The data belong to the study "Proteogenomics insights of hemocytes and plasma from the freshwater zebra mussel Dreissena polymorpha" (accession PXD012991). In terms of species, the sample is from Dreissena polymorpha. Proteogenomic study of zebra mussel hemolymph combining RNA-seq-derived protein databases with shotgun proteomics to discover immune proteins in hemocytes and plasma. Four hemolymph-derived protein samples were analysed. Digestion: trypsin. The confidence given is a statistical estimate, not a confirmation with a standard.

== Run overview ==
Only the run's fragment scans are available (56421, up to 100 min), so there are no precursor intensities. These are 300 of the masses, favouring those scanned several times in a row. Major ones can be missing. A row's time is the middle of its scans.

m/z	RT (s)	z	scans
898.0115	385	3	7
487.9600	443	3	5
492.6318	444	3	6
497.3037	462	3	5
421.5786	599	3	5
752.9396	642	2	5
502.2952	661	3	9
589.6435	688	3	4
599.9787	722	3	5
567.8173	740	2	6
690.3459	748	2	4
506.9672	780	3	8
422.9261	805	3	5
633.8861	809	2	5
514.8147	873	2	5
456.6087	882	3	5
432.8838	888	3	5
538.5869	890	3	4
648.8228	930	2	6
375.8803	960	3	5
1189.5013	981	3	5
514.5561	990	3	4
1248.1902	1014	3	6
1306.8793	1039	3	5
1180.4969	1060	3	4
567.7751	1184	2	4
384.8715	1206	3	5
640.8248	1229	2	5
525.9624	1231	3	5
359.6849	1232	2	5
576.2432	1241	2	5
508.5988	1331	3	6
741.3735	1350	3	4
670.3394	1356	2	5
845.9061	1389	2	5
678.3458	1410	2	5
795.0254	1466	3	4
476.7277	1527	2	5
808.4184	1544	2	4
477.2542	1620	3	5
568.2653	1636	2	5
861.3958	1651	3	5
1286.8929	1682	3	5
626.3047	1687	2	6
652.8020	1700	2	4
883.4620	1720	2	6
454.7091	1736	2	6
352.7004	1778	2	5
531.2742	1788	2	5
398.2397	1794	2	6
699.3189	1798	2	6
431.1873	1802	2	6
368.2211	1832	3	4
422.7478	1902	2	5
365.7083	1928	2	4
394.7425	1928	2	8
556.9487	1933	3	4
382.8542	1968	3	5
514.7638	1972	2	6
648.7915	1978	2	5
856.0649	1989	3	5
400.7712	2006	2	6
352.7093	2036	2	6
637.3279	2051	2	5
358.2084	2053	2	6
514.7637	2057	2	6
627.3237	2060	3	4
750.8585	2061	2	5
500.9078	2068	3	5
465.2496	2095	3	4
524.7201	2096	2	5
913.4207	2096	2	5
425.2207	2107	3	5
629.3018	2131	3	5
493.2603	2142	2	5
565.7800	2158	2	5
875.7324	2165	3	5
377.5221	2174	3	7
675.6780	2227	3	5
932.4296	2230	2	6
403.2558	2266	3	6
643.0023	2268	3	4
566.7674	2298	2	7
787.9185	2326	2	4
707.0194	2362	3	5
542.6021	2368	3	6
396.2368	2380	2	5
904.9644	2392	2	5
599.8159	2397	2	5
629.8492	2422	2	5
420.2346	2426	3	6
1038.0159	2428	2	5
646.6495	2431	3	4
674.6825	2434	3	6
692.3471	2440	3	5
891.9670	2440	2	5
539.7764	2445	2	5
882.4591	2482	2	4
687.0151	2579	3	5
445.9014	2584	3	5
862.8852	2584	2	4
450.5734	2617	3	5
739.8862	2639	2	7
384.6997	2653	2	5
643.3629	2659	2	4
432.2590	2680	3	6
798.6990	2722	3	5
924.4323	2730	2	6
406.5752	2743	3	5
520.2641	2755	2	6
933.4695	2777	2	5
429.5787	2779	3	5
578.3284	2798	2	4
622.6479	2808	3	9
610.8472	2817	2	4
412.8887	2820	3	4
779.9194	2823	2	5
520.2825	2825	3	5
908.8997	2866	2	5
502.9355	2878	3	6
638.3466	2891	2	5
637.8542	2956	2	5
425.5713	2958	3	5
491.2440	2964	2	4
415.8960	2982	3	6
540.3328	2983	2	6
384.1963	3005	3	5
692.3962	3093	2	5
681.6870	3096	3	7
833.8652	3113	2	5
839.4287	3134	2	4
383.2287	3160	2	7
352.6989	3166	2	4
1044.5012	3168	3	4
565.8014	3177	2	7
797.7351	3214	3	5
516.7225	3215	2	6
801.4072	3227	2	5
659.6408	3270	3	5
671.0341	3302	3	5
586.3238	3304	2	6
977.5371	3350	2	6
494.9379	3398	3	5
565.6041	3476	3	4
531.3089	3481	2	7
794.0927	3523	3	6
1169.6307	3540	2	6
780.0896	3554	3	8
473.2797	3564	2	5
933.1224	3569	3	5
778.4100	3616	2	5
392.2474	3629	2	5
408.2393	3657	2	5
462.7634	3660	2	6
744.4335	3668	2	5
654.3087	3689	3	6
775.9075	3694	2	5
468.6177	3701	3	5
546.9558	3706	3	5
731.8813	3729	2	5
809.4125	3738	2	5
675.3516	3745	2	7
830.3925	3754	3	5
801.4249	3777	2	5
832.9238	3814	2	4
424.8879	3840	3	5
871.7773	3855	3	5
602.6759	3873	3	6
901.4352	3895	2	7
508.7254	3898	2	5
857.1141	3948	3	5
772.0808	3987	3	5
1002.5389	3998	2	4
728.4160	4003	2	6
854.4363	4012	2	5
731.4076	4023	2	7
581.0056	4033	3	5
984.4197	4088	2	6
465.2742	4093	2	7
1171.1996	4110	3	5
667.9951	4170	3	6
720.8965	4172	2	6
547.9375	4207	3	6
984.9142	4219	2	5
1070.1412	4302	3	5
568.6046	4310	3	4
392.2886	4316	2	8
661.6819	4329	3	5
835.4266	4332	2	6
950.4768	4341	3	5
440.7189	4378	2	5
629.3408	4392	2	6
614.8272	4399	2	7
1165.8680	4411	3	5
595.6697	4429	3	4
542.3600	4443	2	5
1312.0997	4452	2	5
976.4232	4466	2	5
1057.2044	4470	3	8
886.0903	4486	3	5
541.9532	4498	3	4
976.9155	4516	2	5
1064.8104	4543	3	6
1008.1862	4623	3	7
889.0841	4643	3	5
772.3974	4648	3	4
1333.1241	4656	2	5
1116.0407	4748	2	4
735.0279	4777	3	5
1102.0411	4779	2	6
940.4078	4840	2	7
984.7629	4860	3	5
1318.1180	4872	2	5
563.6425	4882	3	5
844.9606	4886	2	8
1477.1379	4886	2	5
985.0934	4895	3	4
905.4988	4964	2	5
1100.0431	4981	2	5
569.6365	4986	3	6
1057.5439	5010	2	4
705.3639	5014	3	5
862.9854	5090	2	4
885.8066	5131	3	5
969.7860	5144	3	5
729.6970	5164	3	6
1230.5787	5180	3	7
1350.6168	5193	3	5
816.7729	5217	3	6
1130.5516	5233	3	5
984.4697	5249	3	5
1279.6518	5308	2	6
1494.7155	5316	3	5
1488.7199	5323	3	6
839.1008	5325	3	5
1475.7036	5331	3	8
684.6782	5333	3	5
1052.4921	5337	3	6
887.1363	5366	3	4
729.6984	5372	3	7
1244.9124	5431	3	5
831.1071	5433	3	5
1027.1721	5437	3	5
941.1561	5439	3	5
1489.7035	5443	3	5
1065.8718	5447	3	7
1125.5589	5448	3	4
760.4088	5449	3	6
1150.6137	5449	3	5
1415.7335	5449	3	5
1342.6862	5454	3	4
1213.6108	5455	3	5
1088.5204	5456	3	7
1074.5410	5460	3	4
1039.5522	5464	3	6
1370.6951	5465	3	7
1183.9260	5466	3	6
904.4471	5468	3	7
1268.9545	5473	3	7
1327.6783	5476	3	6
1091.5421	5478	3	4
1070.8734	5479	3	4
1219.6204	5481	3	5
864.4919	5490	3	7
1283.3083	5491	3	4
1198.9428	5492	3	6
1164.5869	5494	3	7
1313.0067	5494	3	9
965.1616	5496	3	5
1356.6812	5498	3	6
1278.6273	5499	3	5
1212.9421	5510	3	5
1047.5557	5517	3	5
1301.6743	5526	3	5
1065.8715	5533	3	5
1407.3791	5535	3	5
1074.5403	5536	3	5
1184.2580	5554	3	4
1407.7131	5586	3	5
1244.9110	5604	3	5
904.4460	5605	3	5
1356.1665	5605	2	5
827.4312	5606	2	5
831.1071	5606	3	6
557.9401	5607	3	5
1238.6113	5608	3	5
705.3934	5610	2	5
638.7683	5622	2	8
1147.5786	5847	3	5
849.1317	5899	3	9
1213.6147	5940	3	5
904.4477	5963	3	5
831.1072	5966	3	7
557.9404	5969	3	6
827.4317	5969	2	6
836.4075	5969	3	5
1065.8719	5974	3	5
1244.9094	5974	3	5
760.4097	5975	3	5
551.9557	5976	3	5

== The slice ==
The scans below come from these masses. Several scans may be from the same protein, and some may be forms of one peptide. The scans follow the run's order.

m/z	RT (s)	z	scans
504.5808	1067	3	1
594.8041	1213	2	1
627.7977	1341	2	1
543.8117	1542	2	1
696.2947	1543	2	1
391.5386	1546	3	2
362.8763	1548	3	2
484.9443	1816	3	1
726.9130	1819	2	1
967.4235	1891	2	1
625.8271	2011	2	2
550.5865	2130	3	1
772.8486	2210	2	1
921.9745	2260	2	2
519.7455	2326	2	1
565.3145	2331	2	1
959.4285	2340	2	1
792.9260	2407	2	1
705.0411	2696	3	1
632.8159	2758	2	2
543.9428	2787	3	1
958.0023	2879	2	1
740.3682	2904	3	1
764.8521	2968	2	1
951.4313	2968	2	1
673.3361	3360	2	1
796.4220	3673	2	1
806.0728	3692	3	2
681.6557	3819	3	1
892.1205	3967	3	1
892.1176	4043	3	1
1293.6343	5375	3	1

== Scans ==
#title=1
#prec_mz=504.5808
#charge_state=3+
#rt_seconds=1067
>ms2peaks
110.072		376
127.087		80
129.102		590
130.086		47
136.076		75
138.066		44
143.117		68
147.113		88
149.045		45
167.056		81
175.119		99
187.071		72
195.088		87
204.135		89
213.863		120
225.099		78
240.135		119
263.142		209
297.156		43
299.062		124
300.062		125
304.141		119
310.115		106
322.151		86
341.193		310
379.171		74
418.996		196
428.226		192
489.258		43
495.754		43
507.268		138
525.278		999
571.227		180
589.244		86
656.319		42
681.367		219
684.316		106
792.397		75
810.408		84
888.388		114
Fragment matches: 110.072 imm H | 129.102 y1-H2O | 130.086 y1-NH3 | 147.113 y1 | 187.071 EG internal | 195.088 HG internal | 204.135 y2 | 225.099 SH internal | 240.135 b2-H2O | 263.142 y5^2+ | 297.156 b3-H2O | 304.141 PSH-H2O internal | 322.151 PSH internal | 341.193 y3 | 379.171 PSHG internal | 428.226 y4 | 507.268 y5-H2O | 525.278 y5 | 571.227 b6-H2O | 589.244 b6 | 681.367 y7 | 684.316 b7-H2O | 792.397 y8-H2O | 810.408 y8 | 888.388 b9
Peptide call: EKGGC[Carbamidomethyl]GLEGVPSHGK (high, 99%)
Protein: Uncharacterized protein (DPMN_159604, A0A9D4IQV8)

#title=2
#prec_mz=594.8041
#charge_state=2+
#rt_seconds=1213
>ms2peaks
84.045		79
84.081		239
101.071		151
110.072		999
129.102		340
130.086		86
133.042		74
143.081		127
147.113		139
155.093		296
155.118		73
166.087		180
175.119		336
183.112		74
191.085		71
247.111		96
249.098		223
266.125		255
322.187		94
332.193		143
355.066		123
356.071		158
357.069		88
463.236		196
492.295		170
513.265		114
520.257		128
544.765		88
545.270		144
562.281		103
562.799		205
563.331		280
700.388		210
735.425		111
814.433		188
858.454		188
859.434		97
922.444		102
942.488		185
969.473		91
Fragment matches: 84.045 imm Q-NH3 | 101.071 imm Q | 110.072 imm H | 143.081 AA internal | 175.119 y1 | 183.112 b2-CH4SO | 247.111 b2 | 322.187 y2 | 463.236 y8-NH3^2+ | 492.295 y4 | 513.265 y9-CH4SO^2+ | 545.270 y9^2+ | 562.799 parent-CH4SO^2+ | 563.331 y5 | 700.388 y6 | 814.433 y7 | 942.488 y8
Peptide call: VM[Oxidation]QNHAAVFR (fairly high, 90%)
Protein: succinate dehydrogenase (DPMN_021450, A0A9D4NM66)

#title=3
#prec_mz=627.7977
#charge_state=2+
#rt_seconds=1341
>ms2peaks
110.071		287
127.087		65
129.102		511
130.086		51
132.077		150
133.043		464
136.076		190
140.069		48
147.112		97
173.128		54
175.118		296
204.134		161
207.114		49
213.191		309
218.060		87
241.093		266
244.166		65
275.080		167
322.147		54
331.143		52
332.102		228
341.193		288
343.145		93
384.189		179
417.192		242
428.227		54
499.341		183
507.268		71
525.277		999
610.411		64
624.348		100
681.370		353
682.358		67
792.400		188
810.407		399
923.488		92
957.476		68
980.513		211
Relative to scan 1, this peptide measures about 257.14 Da lighter. Shared peaks include scan 1's y1, y2, y3, y4, y5, y7 and y8. Moved by the same mass: scan 1's b6 to 332.102 (b4 here).
Fragment matches: 110.071 imm H | 129.102 y1-H2O | 130.086 y1-NH3 | 133.043 imm C(cam) | 147.112 y1 | 204.134 y2 | 218.060 GC[Carbamidomethyl] internal | 275.080 b3 | 331.143 C[Carbamidomethyl]GL internal | 332.102 b4 | 341.193 y3 | 428.227 y4 | 507.268 y5-H2O | 525.277 y5 | 624.348 y6 | 681.370 y7 | 792.400 y8-H2O | 810.407 y8 | 923.488 y9 | 980.513 y10
Peptide call: GGC[Carbamidomethyl]GLEGVPSHGK (high, 99%)
Protein: Uncharacterized protein (DPMN_159604, A0A9D4IQV8)

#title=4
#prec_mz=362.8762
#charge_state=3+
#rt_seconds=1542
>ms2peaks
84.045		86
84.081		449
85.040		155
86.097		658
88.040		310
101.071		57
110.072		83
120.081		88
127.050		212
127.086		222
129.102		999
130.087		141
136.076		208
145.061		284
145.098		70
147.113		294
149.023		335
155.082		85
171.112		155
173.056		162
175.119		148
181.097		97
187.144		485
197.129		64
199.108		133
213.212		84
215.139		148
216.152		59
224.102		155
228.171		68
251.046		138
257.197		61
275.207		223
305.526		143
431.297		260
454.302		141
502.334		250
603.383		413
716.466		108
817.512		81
Fragment matches: 84.081 imm K-NH3 | 86.097 imm L/I | 88.040 a1 | 129.102 y1-H2O | 130.087 y1-NH3 | 145.061 a2 | 147.113 y1 | 173.056 b2 | 216.152 y4^2+ | 257.197 y2-H2O | 275.207 y2 | 305.526 y9^3+ | 431.297 y4 | 502.334 y5 | 603.383 y6 | 716.466 y7 | 817.512 y8
Peptide call: DGPTLTAGVKK (high, 99%)
Protein: succinate dehydrogenase (DPMN_021450, A0A9D4NM66)

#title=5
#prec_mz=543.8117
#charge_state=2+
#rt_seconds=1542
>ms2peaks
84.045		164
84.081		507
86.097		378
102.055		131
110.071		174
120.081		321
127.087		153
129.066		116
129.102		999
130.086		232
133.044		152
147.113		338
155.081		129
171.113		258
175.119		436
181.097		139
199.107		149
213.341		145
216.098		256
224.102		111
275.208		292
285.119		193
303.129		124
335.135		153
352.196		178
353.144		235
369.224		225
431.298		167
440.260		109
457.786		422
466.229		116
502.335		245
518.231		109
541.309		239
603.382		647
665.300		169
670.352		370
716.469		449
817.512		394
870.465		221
Same neutral mass as scan 4, in a different charge state and at about the same time. The peaks in common include scan 4's y1, y2, y4, y5, y6, y7 and y8.
Fragment matches: 84.081 imm K-NH3 | 86.097 imm L/I | 129.102 y1-H2O | 130.086 y1-NH3 | 147.113 y1 | 275.208 y2 | 353.144 b4-H2O | 431.298 y4 | 457.786 y9^2+ | 466.229 b5-H2O | 502.335 y5 | 603.382 y6 | 716.469 y7 | 817.512 y8
Peptide call: DGPTLTAGVKK (high, 99%)
Protein: succinate dehydrogenase (DPMN_021450, A0A9D4NM66)
Probably co-isolated: TNSIETAPPR [z=2] - 175.119 y1 | 216.098 b2 | 303.129 b3 | 369.224 y3 | 440.260 y4 | 541.309 y5 | 670.352 y6 | 870.465 y8

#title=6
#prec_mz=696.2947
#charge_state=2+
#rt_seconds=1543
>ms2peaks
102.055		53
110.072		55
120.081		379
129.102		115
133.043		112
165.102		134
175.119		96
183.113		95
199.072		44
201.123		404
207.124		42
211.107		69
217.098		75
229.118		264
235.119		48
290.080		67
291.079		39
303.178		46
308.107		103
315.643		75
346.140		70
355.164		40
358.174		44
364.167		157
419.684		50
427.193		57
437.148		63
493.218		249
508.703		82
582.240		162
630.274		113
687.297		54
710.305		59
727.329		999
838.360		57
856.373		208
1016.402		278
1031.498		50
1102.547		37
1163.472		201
Fragment matches: 102.055 a1 | 110.072 imm H | 120.081 imm F | 133.043 imm C(cam) | 175.119 y1 | 201.123 a2 | 207.124 PH-CO internal | 211.107 b2-H2O | 229.118 b2 | 235.119 PH internal | 290.080 C[Carbamidomethyl]E internal | 308.107 FC[Carbamidomethyl] internal | 315.643 y5^2+ | 355.164 y6-H2O^2+ | 358.174 b3-H2O | 364.167 y6^2+ | 419.684 y7-H2O^2+ | 437.148 FC[Carbamidomethyl]E internal | 493.218 y4 | 508.703 y8^2+ | 582.240 y9^2+ | 630.274 y5 | 710.305 y6-NH3 | 727.329 y6 | 838.360 y7-H2O | 856.373 y7 | 1016.402 y8 | 1163.472 y9
Peptide call: EVFC[Carbamidomethyl]EPHGC[Carbamidomethyl]TR (high, 99%)
Protein: Uncharacterized protein (DPMN_159604, A0A9D4IQV8)

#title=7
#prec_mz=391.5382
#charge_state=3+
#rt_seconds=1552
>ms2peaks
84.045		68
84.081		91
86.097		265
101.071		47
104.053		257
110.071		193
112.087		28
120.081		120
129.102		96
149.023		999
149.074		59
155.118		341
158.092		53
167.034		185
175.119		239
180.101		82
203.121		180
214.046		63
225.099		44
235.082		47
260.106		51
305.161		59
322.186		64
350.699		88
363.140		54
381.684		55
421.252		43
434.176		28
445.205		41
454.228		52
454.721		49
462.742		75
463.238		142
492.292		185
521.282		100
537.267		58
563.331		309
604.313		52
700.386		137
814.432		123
Against scan 2, this peptide measures about 16.00 Da lighter. Shared peaks include that scan's y1, y2, y4, y5, y6 and y7. Moved by the same mass, divided by the ion's charge: scan 2's y9^2+ to 537.267.
Fragment matches: 84.045 imm Q-NH3 | 101.071 imm Q | 104.053 imm M | 110.071 imm H | 112.087 imm R-NH3 | 120.081 imm F | 158.092 y1-NH3 | 175.119 y1 | 203.121 a2 | 260.106 MQ internal | 305.161 y2-NH3 | 322.186 y2 | 350.699 y6^2+ | 421.252 y3 | 463.238 y8-NH3^2+ | 492.292 y4 | 537.267 y9^2+ | 563.331 y5 | 700.386 y6 | 814.432 y7
Peptide call: VMQNHAAVFR (high, 99%)
Protein: succinate dehydrogenase (DPMN_021450, A0A9D4NM66)

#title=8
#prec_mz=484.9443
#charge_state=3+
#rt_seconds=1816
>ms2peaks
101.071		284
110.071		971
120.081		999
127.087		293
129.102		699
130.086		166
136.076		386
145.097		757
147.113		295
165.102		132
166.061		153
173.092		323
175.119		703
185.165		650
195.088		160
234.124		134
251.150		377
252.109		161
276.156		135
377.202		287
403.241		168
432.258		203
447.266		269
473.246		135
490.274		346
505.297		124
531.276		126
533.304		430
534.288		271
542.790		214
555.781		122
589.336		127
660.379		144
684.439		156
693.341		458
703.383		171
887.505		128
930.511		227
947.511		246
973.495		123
Fragment matches: none made
Peptide call: unassigned

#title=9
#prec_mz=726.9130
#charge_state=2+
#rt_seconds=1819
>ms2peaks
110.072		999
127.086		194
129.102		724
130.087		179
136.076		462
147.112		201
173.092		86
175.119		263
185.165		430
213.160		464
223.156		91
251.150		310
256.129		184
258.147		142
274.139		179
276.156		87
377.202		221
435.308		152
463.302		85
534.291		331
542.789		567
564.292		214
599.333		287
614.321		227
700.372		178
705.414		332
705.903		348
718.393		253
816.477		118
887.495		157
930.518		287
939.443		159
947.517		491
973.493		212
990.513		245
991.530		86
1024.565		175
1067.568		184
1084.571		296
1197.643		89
Fragment matches: 110.072 imm H | 129.102 y1-H2O | 130.087 y1-NH3 | 147.112 y1 | 223.156 LH-CO internal | 251.150 LH internal | 258.147 y2-H2O | 276.156 y2 | 377.202 y3 | 542.789 y10^2+ | 599.333 y11^2+ | 718.393 parent-NH3^2+ | 930.518 b9-H2O | 947.517 y9 | 1084.571 y10 | 1197.643 y11
Peptide call: [Carbamyl]-VILHGNTGLKTEK (low, 45%); alternatively VILHGNTGLK[Carbamyl]TEK (very low, 30%); alternatively something else (very low, 25%)
Localization is not certain.
Protein: Uncharacterized protein (DPMN_159604, A0A9D4IQV8), if the peptide is right

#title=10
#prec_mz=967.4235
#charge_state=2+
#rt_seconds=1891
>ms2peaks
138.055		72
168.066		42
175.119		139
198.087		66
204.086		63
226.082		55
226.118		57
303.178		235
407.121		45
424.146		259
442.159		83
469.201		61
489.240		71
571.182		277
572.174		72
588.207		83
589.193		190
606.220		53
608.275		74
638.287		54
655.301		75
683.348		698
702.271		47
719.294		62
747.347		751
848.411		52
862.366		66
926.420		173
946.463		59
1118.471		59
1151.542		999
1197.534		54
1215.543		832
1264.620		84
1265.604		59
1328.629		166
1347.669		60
Fragment matches: 175.119 y1 | 226.082 b2-NH3 | 226.118 PQ internal | 303.178 y2 | 442.159 b4-NH3 | 469.201 PQQD internal | 588.207 b5-H2O | 589.193 b5-NH3 | 606.220 b5 | 608.275 y10^2+ | 655.301 b6-CH4SO | 683.348 y6-CH4SO | 702.271 b6-NH3 | 747.347 y6 | 862.366 y7 | 1151.542 y10-CH4SO | 1197.534 y10-H2O | 1215.543 y10 | 1328.629 y11
Peptide call: QNDTM[Oxidation]LPQQDPM[Oxidation]AEQR (fairly high, 90%)
Protein: a variant or close relative of Uncharacterized protein (DPMN_159604, A0A9D4IQV8)

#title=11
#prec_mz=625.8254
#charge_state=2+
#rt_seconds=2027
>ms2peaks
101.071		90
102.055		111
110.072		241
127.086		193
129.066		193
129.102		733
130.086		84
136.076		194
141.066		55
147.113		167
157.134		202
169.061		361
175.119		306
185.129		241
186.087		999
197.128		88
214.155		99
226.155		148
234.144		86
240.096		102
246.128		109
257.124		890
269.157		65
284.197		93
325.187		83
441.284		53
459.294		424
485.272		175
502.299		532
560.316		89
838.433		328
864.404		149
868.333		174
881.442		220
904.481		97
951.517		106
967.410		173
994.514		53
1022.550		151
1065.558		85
Fragment matches: 101.071 imm Q | 129.102 y1-H2O | 130.086 y1-NH3 | 136.076 imm Y | 147.113 y1 | 157.134 AI-CO internal | 169.061 b2-NH3 | 185.129 AI internal | 186.087 b2 | 234.144 y2 | 240.096 b3-NH3 | 257.124 b3 | 485.272 y4-NH3 | 502.299 y4 | 864.404 y7-NH3 | 881.442 y7 | 994.514 y8 | 1065.558 y9
Peptide call: GQAITYDPK[Carbamyl]SK (medium, 80%); alternatively something else (very low, 20%)
Protein: succinate dehydrogenase (DPMN_021450, A0A9D4NM66), if the peptide is right

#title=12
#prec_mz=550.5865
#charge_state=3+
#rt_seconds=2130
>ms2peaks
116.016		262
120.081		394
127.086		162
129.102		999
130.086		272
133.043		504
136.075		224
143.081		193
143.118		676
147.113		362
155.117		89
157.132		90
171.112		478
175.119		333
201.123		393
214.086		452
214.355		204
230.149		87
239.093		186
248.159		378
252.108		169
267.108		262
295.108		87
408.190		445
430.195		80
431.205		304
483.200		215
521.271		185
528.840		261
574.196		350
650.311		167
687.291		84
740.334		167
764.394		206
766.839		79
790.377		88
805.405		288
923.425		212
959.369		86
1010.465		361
Fragment matches: 129.102 y1-H2O | 130.086 y1-NH3 | 133.043 imm C(cam) | 143.118 a2 | 147.113 y1 | 171.112 b2 | 230.149 a3 | 248.159 y2 | 408.190 y3 | 521.271 y4 | 650.311 y5 | 740.334 y12^2+ | 766.839 y13-H2O^2+ | 923.425 y7 | 1010.465 y8
Peptide call: VASMNHSC[Carbamidomethyl]IELC[Carbamidomethyl]TK (high, 99%)
Protein: Uncharacterized protein (DPMN_159604, A0A9D4IQV8)

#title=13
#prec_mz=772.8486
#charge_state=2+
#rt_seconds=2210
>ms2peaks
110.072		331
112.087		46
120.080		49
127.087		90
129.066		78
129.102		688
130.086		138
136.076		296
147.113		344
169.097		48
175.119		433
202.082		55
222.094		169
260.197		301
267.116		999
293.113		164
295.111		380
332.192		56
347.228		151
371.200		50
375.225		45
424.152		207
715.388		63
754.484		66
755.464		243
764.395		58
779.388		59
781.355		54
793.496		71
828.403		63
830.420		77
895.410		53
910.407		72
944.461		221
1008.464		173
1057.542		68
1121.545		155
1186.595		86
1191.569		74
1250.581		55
Fragment matches: 129.102 y1-H2O | 130.086 y1-NH3 | 136.076 imm Y | 147.113 y1 | 260.197 y2 | 267.116 a2 | 293.113 YE internal | 295.111 b2 | 375.225 y3 | 424.152 b3 | 779.388 y6 | 830.420 y7-CH4SO | 944.461 y8-CH4SO | 1008.464 y8 | 1121.545 y9 | 1186.595 y10-CH4SO | 1250.581 y10
Peptide call: MYELNDEM[Oxidation]KDIK (fairly high, 90%)
Protein: succinate dehydrogenase (DPMN_021450, A0A9D4NM66)

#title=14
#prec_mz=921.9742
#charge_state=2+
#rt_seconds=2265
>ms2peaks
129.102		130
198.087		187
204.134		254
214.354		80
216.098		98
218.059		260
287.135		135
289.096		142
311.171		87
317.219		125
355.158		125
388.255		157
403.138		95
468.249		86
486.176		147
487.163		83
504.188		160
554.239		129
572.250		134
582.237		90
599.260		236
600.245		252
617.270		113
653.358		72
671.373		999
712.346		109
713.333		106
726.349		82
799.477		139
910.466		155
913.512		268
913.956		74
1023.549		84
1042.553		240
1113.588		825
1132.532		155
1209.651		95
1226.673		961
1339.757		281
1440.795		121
Fragment matches: 129.102 y1-H2O | 198.087 NT-H2O internal | 204.134 y2 | 216.098 NT internal | 218.059 b2 | 287.135 ANT internal | 289.096 b3 | 317.219 y3 | 355.158 PGEA internal | 388.255 y4 | 403.138 b4 | 486.176 b5-H2O | 487.163 b5-NH3 | 504.188 b5 | 599.260 b6-H2O | 600.245 b6-NH3 | 617.270 b6 | 653.358 y7-H2O | 671.373 y7 | 712.346 b7-H2O | 713.333 b7-NH3 | 913.512 y9 | 1042.553 y10 | 1113.588 y11 | 1209.651 y12-NH3 | 1226.673 y12 | 1339.757 y13 | 1440.795 y14
Peptide call: GC[Carbamidomethyl]ANTIIAENKPGEAIGK (high, 99%)
Protein: succinate dehydrogenase (DPMN_021450, A0A9D4NM66)

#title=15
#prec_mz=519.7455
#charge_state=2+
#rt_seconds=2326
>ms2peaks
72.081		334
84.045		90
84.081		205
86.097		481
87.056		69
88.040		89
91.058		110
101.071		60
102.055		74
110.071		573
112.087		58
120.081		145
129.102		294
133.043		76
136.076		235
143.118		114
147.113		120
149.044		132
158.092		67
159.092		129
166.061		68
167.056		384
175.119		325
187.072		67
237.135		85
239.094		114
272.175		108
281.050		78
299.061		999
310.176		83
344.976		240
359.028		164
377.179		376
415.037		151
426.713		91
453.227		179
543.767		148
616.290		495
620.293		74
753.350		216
Fragment matches: 72.081 imm V | 88.040 imm D | 110.071 imm H | 112.087 imm R-NH3 | 120.081 imm F | 136.076 imm Y | 158.092 y1-NH3 | 175.119 y1 | 187.072 b2 | 377.179 y5^2+ | 426.713 y6^2+ | 453.227 y3 | 616.290 y4 | 753.350 y5
Peptide call: ADVHYMFR (high, 99%)
Protein: Uncharacterized protein (DPMN_159604, A0A9D4IQV8)

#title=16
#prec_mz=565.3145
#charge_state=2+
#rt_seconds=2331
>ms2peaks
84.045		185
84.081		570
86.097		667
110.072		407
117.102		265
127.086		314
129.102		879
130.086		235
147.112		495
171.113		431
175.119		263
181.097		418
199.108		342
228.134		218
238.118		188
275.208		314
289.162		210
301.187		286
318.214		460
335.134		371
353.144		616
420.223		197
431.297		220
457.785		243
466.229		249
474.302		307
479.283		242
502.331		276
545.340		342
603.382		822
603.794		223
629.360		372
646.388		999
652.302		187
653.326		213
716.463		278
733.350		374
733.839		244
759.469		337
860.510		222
Compared with scan 5, this peptide measures about 43.01 Da heavier. Recurring here: scan 5's y1. Moved by the same mass: that scan's y2 to 318.214, y4 to 474.302, y5 to 545.340, y6 to 646.388, y7 to 759.469.
Fragment matches: 84.081 imm K-NH3 | 86.097 imm L/I | 129.102 y1-H2O | 130.086 y1-NH3 | 147.112 y1 | 171.113 PT-CO internal | 181.097 PT-H2O internal | 199.108 PT internal | 228.134 AGV internal | 301.187 y2-NH3 | 318.214 y2 | 353.144 b4-H2O | 466.229 b5-H2O | 474.302 y4 | 479.283 y9^2+ | 545.340 y5 | 629.360 y6-NH3 | 646.388 y6 | 759.469 y7 | 860.510 y8
Peptide call: DGPTLTAGVK[Carbamyl]K (fairly high, 85%); alternatively something else (very low, 15%)
Protein: succinate dehydrogenase (DPMN_021450, A0A9D4NM66)

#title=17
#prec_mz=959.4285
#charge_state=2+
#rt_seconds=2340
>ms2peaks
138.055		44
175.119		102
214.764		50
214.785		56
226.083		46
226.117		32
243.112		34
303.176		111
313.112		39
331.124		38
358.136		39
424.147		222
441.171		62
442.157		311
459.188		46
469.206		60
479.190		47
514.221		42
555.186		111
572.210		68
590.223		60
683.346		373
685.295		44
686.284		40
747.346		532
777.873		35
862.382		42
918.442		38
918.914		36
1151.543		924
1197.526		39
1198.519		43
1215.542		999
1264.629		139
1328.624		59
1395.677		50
Against scan 10, this peptide measures about 15.99 Da lighter. The peaks in common include scan 10's y1, y2, y6, y7, y10 and y11. Moved by the same mass: that scan's b5 to 590.223.
Fragment matches: 175.119 y1 | 226.083 b2-NH3 | 226.117 PQ internal | 243.112 b2 | 303.176 y2 | 313.112 NDT-H2O internal | 331.124 NDT internal | 358.136 b3 | 441.171 b4-H2O | 442.157 b4-NH3 | 459.188 b4 | 469.206 PQQD internal | 572.210 b5-H2O | 590.223 b5 | 683.346 y6-CH4SO | 685.295 b6-H2O | 686.284 b6-NH3 | 747.346 y6 | 862.382 y7 | 1151.543 y10-CH4SO | 1197.526 y10-H2O | 1198.519 y10-NH3 | 1215.542 y10 | 1264.629 y11-CH4SO | 1328.624 y11 | 1395.677 y12-CH4SO
Peptide call: QNDTMLPQQDPM[Oxidation]AEQR (high, 99%)
Protein: a variant or close relative of Uncharacterized protein (DPMN_159604, A0A9D4IQV8)

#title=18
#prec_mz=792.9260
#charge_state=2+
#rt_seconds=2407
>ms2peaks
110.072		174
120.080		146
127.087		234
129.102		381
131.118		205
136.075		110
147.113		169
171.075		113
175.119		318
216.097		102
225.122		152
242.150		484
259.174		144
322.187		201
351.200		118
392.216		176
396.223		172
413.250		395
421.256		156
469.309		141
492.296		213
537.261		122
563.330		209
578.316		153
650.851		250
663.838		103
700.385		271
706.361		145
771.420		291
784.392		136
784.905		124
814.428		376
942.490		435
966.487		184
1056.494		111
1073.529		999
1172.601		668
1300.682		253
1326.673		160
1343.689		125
Compared with scan 7, the neutral mass is about 412.24 Da heavier. Shared peaks include scan 7's y1, y2, y3, y4, y5, y6 and y7.
Fragment matches: 110.072 imm H | 120.080 imm F | 175.119 y1 | 225.122 b2-NH3 | 242.150 b2 | 322.187 y2 | 396.223 b3-NH3 | 413.250 b3 | 421.256 y3 | 492.296 y4 | 563.330 y5 | 663.838 y11-NH3^2+ | 700.385 y6 | 771.420 b6 | 814.428 y7 | 942.490 y8 | 1056.494 y9-NH3 | 1073.529 y9 | 1172.601 y10 | 1326.673 y11-NH3 | 1343.689 y11
Peptide call: LQK[Carbamyl]VMQNHAAVFR (fairly high, 90%)
Protein: succinate dehydrogenase (DPMN_021450, A0A9D4NM66)

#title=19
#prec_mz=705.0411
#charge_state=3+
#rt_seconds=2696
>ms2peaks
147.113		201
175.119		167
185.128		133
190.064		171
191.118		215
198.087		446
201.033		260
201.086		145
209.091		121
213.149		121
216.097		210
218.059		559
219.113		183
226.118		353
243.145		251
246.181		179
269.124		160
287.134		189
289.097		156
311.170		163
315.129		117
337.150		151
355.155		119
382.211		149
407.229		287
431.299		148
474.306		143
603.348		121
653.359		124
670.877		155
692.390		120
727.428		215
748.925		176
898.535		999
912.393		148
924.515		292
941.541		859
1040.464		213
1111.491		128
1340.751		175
Fragment matches: none made
Peptide call: none found

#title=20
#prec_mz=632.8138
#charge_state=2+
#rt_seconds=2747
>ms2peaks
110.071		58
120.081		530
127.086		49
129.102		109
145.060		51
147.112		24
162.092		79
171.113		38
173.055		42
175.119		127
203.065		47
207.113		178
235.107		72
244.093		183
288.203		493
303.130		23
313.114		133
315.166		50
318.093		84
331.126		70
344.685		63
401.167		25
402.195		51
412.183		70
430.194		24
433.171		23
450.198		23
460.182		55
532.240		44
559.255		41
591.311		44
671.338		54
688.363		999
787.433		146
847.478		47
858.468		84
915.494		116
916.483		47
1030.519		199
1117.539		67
Fragment matches: 120.081 imm F | 145.060 N[Deamidated]G-CO internal | 171.113 AV internal | 173.055 N[Deamidated]G internal | 175.119 y1 | 203.065 SN[Deamidated] internal | 207.113 a2 | 235.107 b2 | 244.093 N[Deamidated]GA internal | 288.203 y2 | 331.126 SN[Deamidated]GA internal | 344.685 y6^2+ | 401.167 PTSD internal | 460.182 b5-H2O | 559.255 b6-H2O | 591.311 y5 | 671.338 y6-NH3 | 688.363 y6 | 787.433 y7 | 858.468 y8 | 915.494 y9 | 1030.519 y10 | 1117.539 y11
Peptide call: FSN[Deamidated]GAVPTSDLR (high, 98%)
Protein: succinate dehydrogenase (DPMN_021450, A0A9D4NM66)

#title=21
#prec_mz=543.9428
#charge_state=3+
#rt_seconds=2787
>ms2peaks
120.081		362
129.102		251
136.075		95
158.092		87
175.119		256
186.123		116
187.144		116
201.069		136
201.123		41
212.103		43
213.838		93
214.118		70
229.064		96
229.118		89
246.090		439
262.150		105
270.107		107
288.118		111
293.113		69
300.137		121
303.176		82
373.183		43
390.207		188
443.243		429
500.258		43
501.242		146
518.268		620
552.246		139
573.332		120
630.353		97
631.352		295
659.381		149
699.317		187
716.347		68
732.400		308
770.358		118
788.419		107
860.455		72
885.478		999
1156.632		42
Fragment matches: 158.092 y1-NH3 | 175.119 y1 | 229.064 b2-NH3 | 246.090 b2 | 270.107 EGT-H2O internal | 288.118 EGT internal | 303.176 y2 | 443.243 y7^2+ | 659.381 y5 | 788.419 y6 | 885.478 y7 | 1156.632 y10
Peptide call: MNVEGTLPEDLKQR (fairly high, 90%)
Protein: Uncharacterized protein (DPMN_159604, A0A9D4IQV8)

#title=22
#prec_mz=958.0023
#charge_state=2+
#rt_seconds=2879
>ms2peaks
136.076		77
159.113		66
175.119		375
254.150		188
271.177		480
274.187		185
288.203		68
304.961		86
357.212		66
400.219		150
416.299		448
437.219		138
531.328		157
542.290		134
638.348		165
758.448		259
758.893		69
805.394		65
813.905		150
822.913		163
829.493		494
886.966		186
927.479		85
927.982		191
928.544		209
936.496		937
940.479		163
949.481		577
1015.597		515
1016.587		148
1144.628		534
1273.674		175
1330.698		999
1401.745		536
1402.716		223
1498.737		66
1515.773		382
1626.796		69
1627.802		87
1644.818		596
Fragment matches: 175.119 y1 | 254.150 b2-NH3 | 271.177 b2 | 288.203 y2 | 357.212 LDK internal | 400.219 b3 | 416.299 y3 | 531.328 y4 | 758.448 y6 | 805.394 b15-H2O^2+ | 813.905 y15-H2O^2+ | 822.913 y15^2+ | 829.493 y7 | 886.966 y16^2+ | 928.544 y8 | 949.481 parent-NH3^2+ | 1015.597 y9 | 1144.628 y10 | 1273.674 y11 | 1330.698 y12 | 1401.745 y13 | 1498.737 y14-NH3 | 1515.773 y14 | 1626.796 y15-H2O | 1627.802 b15 | 1644.818 y15
Peptide call: [Carbamyl]-VKENAGEESVANLDKLR (low, 50%); alternatively VK[Carbamyl]ENAGEESVANLDKLR (very low, 35%)
Localization is not certain.
Protein: succinate dehydrogenase (DPMN_021450, A0A9D4NM66)

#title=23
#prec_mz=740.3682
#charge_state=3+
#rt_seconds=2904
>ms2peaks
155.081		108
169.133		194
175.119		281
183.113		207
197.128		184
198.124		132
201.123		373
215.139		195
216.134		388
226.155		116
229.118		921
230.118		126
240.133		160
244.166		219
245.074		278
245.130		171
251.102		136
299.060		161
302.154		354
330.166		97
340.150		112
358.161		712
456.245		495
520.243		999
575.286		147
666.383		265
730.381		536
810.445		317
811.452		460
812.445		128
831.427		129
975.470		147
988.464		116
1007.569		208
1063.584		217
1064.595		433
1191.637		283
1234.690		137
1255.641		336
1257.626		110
Fragment matches: 201.123 a2 | 229.118 b2 | 240.133 PAA internal | 330.166 a3 | 340.150 b3-H2O | 358.161 b3 | 456.245 y4-CH4SO | 520.243 y4 | 666.383 y6-CH4SO | 730.381 y6 | 831.427 y7 | 1191.637 y12-CH4SO | 1255.641 y12
Peptide call: LDEIDYSKPAAGQTPLPM[Oxidation]EK (fairly high, 90%)
Protein: succinate dehydrogenase (DPMN_021450, A0A9D4NM66)

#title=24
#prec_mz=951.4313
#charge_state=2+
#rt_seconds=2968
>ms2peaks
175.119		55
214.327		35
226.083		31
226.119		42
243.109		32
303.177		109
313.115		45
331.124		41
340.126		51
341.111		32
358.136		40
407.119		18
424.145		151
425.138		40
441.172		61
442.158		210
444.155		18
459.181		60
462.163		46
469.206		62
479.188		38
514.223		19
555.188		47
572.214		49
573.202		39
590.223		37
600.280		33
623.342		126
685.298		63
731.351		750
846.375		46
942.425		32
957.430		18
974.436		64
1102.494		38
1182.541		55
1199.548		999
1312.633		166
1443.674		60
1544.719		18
Compared with scan 17, the neutral mass is about 15.99 Da lighter. Shared peaks include that scan's b2, b3, b4, b5, y1 and y2. Moved by the same mass: that scan's y6 to 731.351, y7 to 846.375, y10 to 1199.548, y11 to 1312.633.
Fragment matches: 175.119 y1 | 226.083 b2-NH3 | 226.119 PQ internal | 243.109 b2 | 303.177 y2 | 313.115 NDT-H2O internal | 331.124 NDT internal | 340.126 b3-H2O | 341.111 b3-NH3 | 358.136 b3 | 441.172 b4-H2O | 442.158 b4-NH3 | 459.181 b4 | 462.163 NDTM internal | 469.206 PQQD internal | 572.214 b5-H2O | 573.202 b5-NH3 | 590.223 b5 | 600.280 y10^2+ | 685.298 b6-H2O | 731.351 y6 | 846.375 y7 | 942.425 parent-H2O^2+ | 974.436 y8 | 1102.494 y9 | 1199.548 y10 | 1312.633 y11 | 1443.674 y12 | 1544.719 y13
Peptide call: QNDTMLPQQDPMAEQR (high, 99%)
Protein: a variant or close relative of Uncharacterized protein (DPMN_159604, A0A9D4IQV8)

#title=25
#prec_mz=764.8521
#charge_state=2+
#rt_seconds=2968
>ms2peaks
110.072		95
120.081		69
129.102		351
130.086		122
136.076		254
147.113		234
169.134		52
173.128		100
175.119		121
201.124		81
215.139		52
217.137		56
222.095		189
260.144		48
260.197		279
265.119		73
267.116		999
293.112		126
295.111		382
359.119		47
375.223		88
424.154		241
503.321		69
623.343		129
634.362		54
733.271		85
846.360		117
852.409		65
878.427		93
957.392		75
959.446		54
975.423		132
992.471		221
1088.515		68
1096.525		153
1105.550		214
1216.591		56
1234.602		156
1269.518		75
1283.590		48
Against scan 13, this peptide measures about 15.99 Da lighter. Shared peaks include scan 13's b2, b3, y1, y2 and y3. Moved by the same mass: that scan's y8 to 992.471, y9 to 1105.550, y10 to 1234.602.
Fragment matches: 129.102 y1-H2O | 130.086 y1-NH3 | 136.076 imm Y | 147.113 y1 | 260.144 MK internal | 260.197 y2 | 265.119 YE-CO internal | 267.116 a2 | 293.112 YE internal | 295.111 b2 | 359.119 NDE internal | 375.223 y3 | 424.154 b3 | 503.321 y4 | 634.362 y5 | 878.427 y7 | 992.471 y8 | 1088.515 y9-NH3 | 1105.550 y9 | 1216.591 y10-H2O | 1234.602 y10 | 1269.518 b10
Peptide call: MYELNDEMKDIK (high, 99%)
Protein: succinate dehydrogenase (DPMN_021450, A0A9D4NM66)

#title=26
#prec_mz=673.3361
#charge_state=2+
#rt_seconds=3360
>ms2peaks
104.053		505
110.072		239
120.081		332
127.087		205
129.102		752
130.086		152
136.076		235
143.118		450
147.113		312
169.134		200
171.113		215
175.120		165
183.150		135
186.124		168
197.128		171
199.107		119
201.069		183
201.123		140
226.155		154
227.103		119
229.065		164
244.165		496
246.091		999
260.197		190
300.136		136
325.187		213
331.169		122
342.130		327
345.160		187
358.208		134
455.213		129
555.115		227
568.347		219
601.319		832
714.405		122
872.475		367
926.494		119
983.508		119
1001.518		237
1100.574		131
Against scan 21, this peptide measures about 284.15 Da lighter. The peaks in common include scan 21's b2. Shifted by that mass: that scan's y7 to 601.319 (y5 here), y10 to 872.475 (y8 here).
Fragment matches: 104.053 imm M | 129.102 y1-H2O | 130.086 y1-NH3 | 147.113 y1 | 199.107 PE-CO internal | 227.103 PE internal | 229.065 b2-NH3 | 246.091 b2 | 260.197 y2 | 342.130 PED internal | 345.160 b3 | 455.213 LPED internal | 601.319 y5 | 714.405 y6 | 872.475 y8 | 983.508 y9-H2O | 1001.518 y9 | 1100.574 y10
Peptide call: MNVEGTLPEDLK (high, 99%)
Protein: Uncharacterized protein (DPMN_159604, A0A9D4IQV8)

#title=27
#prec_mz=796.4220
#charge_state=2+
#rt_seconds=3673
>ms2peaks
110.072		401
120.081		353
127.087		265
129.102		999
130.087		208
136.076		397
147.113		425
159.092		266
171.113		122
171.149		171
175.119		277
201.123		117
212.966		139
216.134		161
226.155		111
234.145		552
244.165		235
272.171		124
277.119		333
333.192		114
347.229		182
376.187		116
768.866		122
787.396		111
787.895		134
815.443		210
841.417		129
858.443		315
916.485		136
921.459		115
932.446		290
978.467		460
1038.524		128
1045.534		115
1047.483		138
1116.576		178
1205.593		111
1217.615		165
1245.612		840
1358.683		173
Fragment matches: 120.081 imm F | 129.102 y1-H2O | 130.087 y1-NH3 | 147.113 y1 | 171.149 a2 | 216.134 y2-H2O | 234.145 y2 | 347.229 y3 | 932.446 b8 | 1045.534 b9 | 1116.576 b10 | 1217.615 a11 | 1245.612 b11 | 1358.683 b12
Peptide call: VVDEFRADLAEISK (fairly high, 90%)
Protein: Uncharacterized protein (DPMN_159604, A0A9D4IQV8)

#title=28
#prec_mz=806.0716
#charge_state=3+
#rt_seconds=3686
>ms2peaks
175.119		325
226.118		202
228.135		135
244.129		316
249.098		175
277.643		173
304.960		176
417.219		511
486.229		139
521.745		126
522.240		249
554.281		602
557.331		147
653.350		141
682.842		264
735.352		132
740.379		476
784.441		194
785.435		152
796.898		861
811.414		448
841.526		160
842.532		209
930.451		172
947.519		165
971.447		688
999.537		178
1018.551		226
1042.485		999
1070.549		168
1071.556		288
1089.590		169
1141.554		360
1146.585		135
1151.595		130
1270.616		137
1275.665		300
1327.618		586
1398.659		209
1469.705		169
Fragment matches: 175.119 y1 | 226.118 b2-H2O | 228.135 IGG internal | 244.129 b2 | 277.643 y5^2+ | 417.219 y4 | 486.229 y9^2+ | 521.745 y10^2+ | 554.281 y5 | 557.331 b5 | 653.350 y6 | 735.352 y15^2+ | 740.379 y7 | 811.414 y8 | 930.451 y19^2+ | 947.519 b9 | 971.447 y9 | 1018.551 b10 | 1042.485 y10 | 1089.590 b11 | 1141.554 y11 | 1270.616 y12 | 1275.665 b13 | 1327.618 y13 | 1398.659 y14 | 1469.705 y15
Peptide call: KDTVIGGLYAAGEVAC[Carbamidomethyl]ASVHGANR (high, 99%)
Protein: succinate dehydrogenase (DPMN_021450, A0A9D4NM66)

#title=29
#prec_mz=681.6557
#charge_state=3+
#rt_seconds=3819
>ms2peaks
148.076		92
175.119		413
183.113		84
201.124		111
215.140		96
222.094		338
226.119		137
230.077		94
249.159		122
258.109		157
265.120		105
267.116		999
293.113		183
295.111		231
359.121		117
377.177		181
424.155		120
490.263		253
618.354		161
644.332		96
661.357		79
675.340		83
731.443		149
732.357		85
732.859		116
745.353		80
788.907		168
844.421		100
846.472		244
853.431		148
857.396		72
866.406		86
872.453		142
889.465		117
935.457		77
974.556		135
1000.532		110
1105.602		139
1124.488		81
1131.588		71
Fragment matches: none made
Peptide call: no confident match

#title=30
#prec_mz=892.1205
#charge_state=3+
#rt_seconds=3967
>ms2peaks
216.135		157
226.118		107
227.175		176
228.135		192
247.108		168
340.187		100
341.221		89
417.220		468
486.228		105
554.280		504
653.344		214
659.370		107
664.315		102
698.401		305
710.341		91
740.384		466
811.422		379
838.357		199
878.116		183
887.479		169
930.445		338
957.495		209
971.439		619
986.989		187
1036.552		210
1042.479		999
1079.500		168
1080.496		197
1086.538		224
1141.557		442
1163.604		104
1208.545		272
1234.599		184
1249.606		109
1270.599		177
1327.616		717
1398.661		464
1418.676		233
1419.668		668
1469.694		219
Against scan 28, this peptide measures about 258.15 Da heavier. Recurring here: scan 28's y9^2+, y10, y11, y12, y13, y14, y15 and y19^2+.
Fragment matches: 216.135 b2 | 228.135 IGG internal | 341.221 IGGL internal | 417.220 y4 | 486.228 y9^2+ | 554.280 y5 | 653.344 y6 | 664.315 y13^2+ | 740.384 y7 | 811.422 y8 | 930.445 y19^2+ | 971.439 y9 | 986.989 y20^2+ | 1042.479 y10 | 1141.557 y11 | 1270.599 y12 | 1327.616 y13 | 1398.661 y14 | 1469.694 y15
Peptide call: SKK[Carbamyl]DTVIGGLYAAGEVAC[Carbamidomethyl]ASVHGANR (medium, 80%); alternatively SK[Carbamyl]KDTVIGGLYAAGEVAC[Carbamidomethyl]ASVHGANR (very low, 10%)
Localization is not certain.
Protein: succinate dehydrogenase (DPMN_021450, A0A9D4NM66)

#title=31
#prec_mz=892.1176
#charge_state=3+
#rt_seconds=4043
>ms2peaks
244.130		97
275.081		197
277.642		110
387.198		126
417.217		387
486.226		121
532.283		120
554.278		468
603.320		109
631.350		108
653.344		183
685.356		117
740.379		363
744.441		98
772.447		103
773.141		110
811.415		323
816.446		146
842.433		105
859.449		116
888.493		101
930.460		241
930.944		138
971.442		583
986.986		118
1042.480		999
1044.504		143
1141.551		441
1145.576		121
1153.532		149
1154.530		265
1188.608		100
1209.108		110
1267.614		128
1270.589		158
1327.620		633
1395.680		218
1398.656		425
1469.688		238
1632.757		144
Fragment matches: 277.642 y5^2+ | 417.217 y4 | 486.226 y9^2+ | 554.278 y5 | 603.320 b5 | 653.344 y6 | 685.356 b6-NH3 | 740.379 y7 | 811.415 y8 | 930.460 y19^2+ | 971.442 y9 | 986.986 y20^2+ | 1042.480 y10 | 1141.551 y11 | 1188.608 b11-NH3 | 1270.589 y12 | 1327.620 y13 | 1398.656 y14 | 1469.688 y15 | 1632.757 y16
Peptide call: SKK[Carbamyl]DTVIGGLYAAGEVAC[Carbamidomethyl]ASVHGANR (low, 40%); alternatively SK[Carbamyl]KDTVIGGLYAAGEVAC[Carbamidomethyl]ASVHGANR (low, 40%); alternatively [Carbamyl]-SKKDTVIGGLYAAGEVAC[Carbamidomethyl]ASVHGANR (very low, 5%)
Localization is not certain.
Protein: succinate dehydrogenase (DPMN_021450, A0A9D4NM66)

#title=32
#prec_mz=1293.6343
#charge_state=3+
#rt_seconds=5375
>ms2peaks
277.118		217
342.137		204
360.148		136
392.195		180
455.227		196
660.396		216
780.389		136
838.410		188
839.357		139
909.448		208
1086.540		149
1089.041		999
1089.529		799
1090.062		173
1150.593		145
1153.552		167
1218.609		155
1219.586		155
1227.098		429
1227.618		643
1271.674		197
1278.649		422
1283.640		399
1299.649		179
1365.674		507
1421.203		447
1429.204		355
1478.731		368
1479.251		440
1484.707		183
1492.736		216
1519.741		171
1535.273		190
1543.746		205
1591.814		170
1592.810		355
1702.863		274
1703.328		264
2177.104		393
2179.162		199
Fragment matches: 277.118 FE internal | 342.137 b4-H2O | 360.148 b4 | 455.227 b5-H2O | 660.396 y6 | 1089.041 y19^2+ | 1153.552 y20^2+ | 1218.609 y21-NH3^2+ | 1227.098 y21^2+ | 1278.649 y11 | 1283.640 y22^2+ | 1429.204 y24^2+ | 1478.731 y25^2+ | 1492.736 y13 | 1591.814 y14 | 1592.810 y14 isotope | 1702.863 y15-NH3 | 2177.104 y19
Peptide call: GTNSLGDFEVQYIFEPEAC[Carbamidomethyl]KVVDEFRADLAEISK isolated at M+2 (fairly high, 90%)
Protein: Uncharacterized protein (DPMN_159604, A0A9D4IQV8)

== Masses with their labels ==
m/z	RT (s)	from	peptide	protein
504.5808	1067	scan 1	EKGGC[Carbamidomethyl]GLEGVPSHGK	Uncharacterized protein (A0A9D4IQV8)
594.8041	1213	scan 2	VM[Oxidation]QNHAAVFR	succinate dehydrogenase (A0A9D4NM66)
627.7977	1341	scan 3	GGC[Carbamidomethyl]GLEGVPSHGK	Uncharacterized protein (A0A9D4IQV8)
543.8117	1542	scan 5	DGPTLTAGVKK	succinate dehydrogenase (A0A9D4NM66)
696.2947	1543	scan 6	EVFC[Carbamidomethyl]EPHGC[Carbamidomethyl]TR	Uncharacterized protein (A0A9D4IQV8)
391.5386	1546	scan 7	VMQNHAAVFR	succinate dehydrogenase (A0A9D4NM66)
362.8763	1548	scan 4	DGPTLTAGVKK	succinate dehydrogenase (A0A9D4NM66)
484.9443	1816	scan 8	unknown	-
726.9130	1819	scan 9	[Carbamyl]-VILHGNTGLKTEK (only a guess)	Uncharacterized protein (A0A9D4IQV8), if the peptide is right
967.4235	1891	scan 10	QNDTM[Oxidation]LPQQDPM[Oxidation]AEQR	a variant or close relative of Uncharacterized protein (A0A9D4IQV8)
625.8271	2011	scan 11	GQAITYDPK[Carbamyl]SK (uncertain)	succinate dehydrogenase (A0A9D4NM66), if the peptide is right
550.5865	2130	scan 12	VASMNHSC[Carbamidomethyl]IELC[Carbamidomethyl]TK	Uncharacterized protein (A0A9D4IQV8)
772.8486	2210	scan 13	MYELNDEM[Oxidation]KDIK	succinate dehydrogenase (A0A9D4NM66)
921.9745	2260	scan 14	GC[Carbamidomethyl]ANTIIAENKPGEAIGK	succinate dehydrogenase (A0A9D4NM66)
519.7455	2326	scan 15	ADVHYMFR	Uncharacterized protein (A0A9D4IQV8)
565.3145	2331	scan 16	DGPTLTAGVK[Carbamyl]K	succinate dehydrogenase (A0A9D4NM66)
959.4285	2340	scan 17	QNDTMLPQQDPM[Oxidation]AEQR	a variant or close relative of Uncharacterized protein (A0A9D4IQV8)
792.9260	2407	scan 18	LQK[Carbamyl]VMQNHAAVFR	succinate dehydrogenase (A0A9D4NM66)
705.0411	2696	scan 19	unknown	-
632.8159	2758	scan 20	FSN[Deamidated]GAVPTSDLR	succinate dehydrogenase (A0A9D4NM66)
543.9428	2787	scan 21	MNVEGTLPEDLKQR	Uncharacterized protein (A0A9D4IQV8)
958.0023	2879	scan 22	[Carbamyl]-VKENAGEESVANLDKLR (site uncertain)	succinate dehydrogenase (A0A9D4NM66)
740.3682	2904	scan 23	LDEIDYSKPAAGQTPLPM[Oxidation]EK	succinate dehydrogenase (A0A9D4NM66)
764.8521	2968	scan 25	MYELNDEMKDIK	succinate dehydrogenase (A0A9D4NM66)
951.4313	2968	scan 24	QNDTMLPQQDPMAEQR	a variant or close relative of Uncharacterized protein (A0A9D4IQV8)
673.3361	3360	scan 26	MNVEGTLPEDLK	Uncharacterized protein (A0A9D4IQV8)
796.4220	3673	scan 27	VVDEFRADLAEISK	Uncharacterized protein (A0A9D4IQV8)
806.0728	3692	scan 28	KDTVIGGLYAAGEVAC[Carbamidomethyl]ASVHGANR	succinate dehydrogenase (A0A9D4NM66)
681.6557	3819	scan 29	unknown	-
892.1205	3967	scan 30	SKK[Carbamyl]DTVIGGLYAAGEVAC[Carbamidomethyl]ASVHGANR (site uncertain)	succinate dehydrogenase (A0A9D4NM66)
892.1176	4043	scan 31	SKK[Carbamyl]DTVIGGLYAAGEVAC[Carbamidomethyl]ASVHGANR (site uncertain)	succinate dehydrogenase (A0A9D4NM66)
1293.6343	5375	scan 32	GTNSLGDFEVQYIFEPEAC[Carbamidomethyl]KVVDEFRADLAEISK isolated at M+2	Uncharacterized protein (A0A9D4IQV8)

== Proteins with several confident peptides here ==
- Scans 1, 3, 6, 10, 12, 15, 17, 21, 24, 26, 27 and 32: 10 peptides of Uncharacterized protein (DPMN_159604, A0A9D4IQV8) or of its close relatives. Scan 9 may belong here too.
- Scans 2, 4, 5, 7, 13, 14, 16, 18, 20, 22, 23, 25, 28, 30 and 31: 10 peptides of succinate dehydrogenase (DPMN_021450, A0A9D4NM66). These scans cover residues 19-44, 59-105, 108-143 and 194-213 of its 256 residues. Scan 11 may belong here too.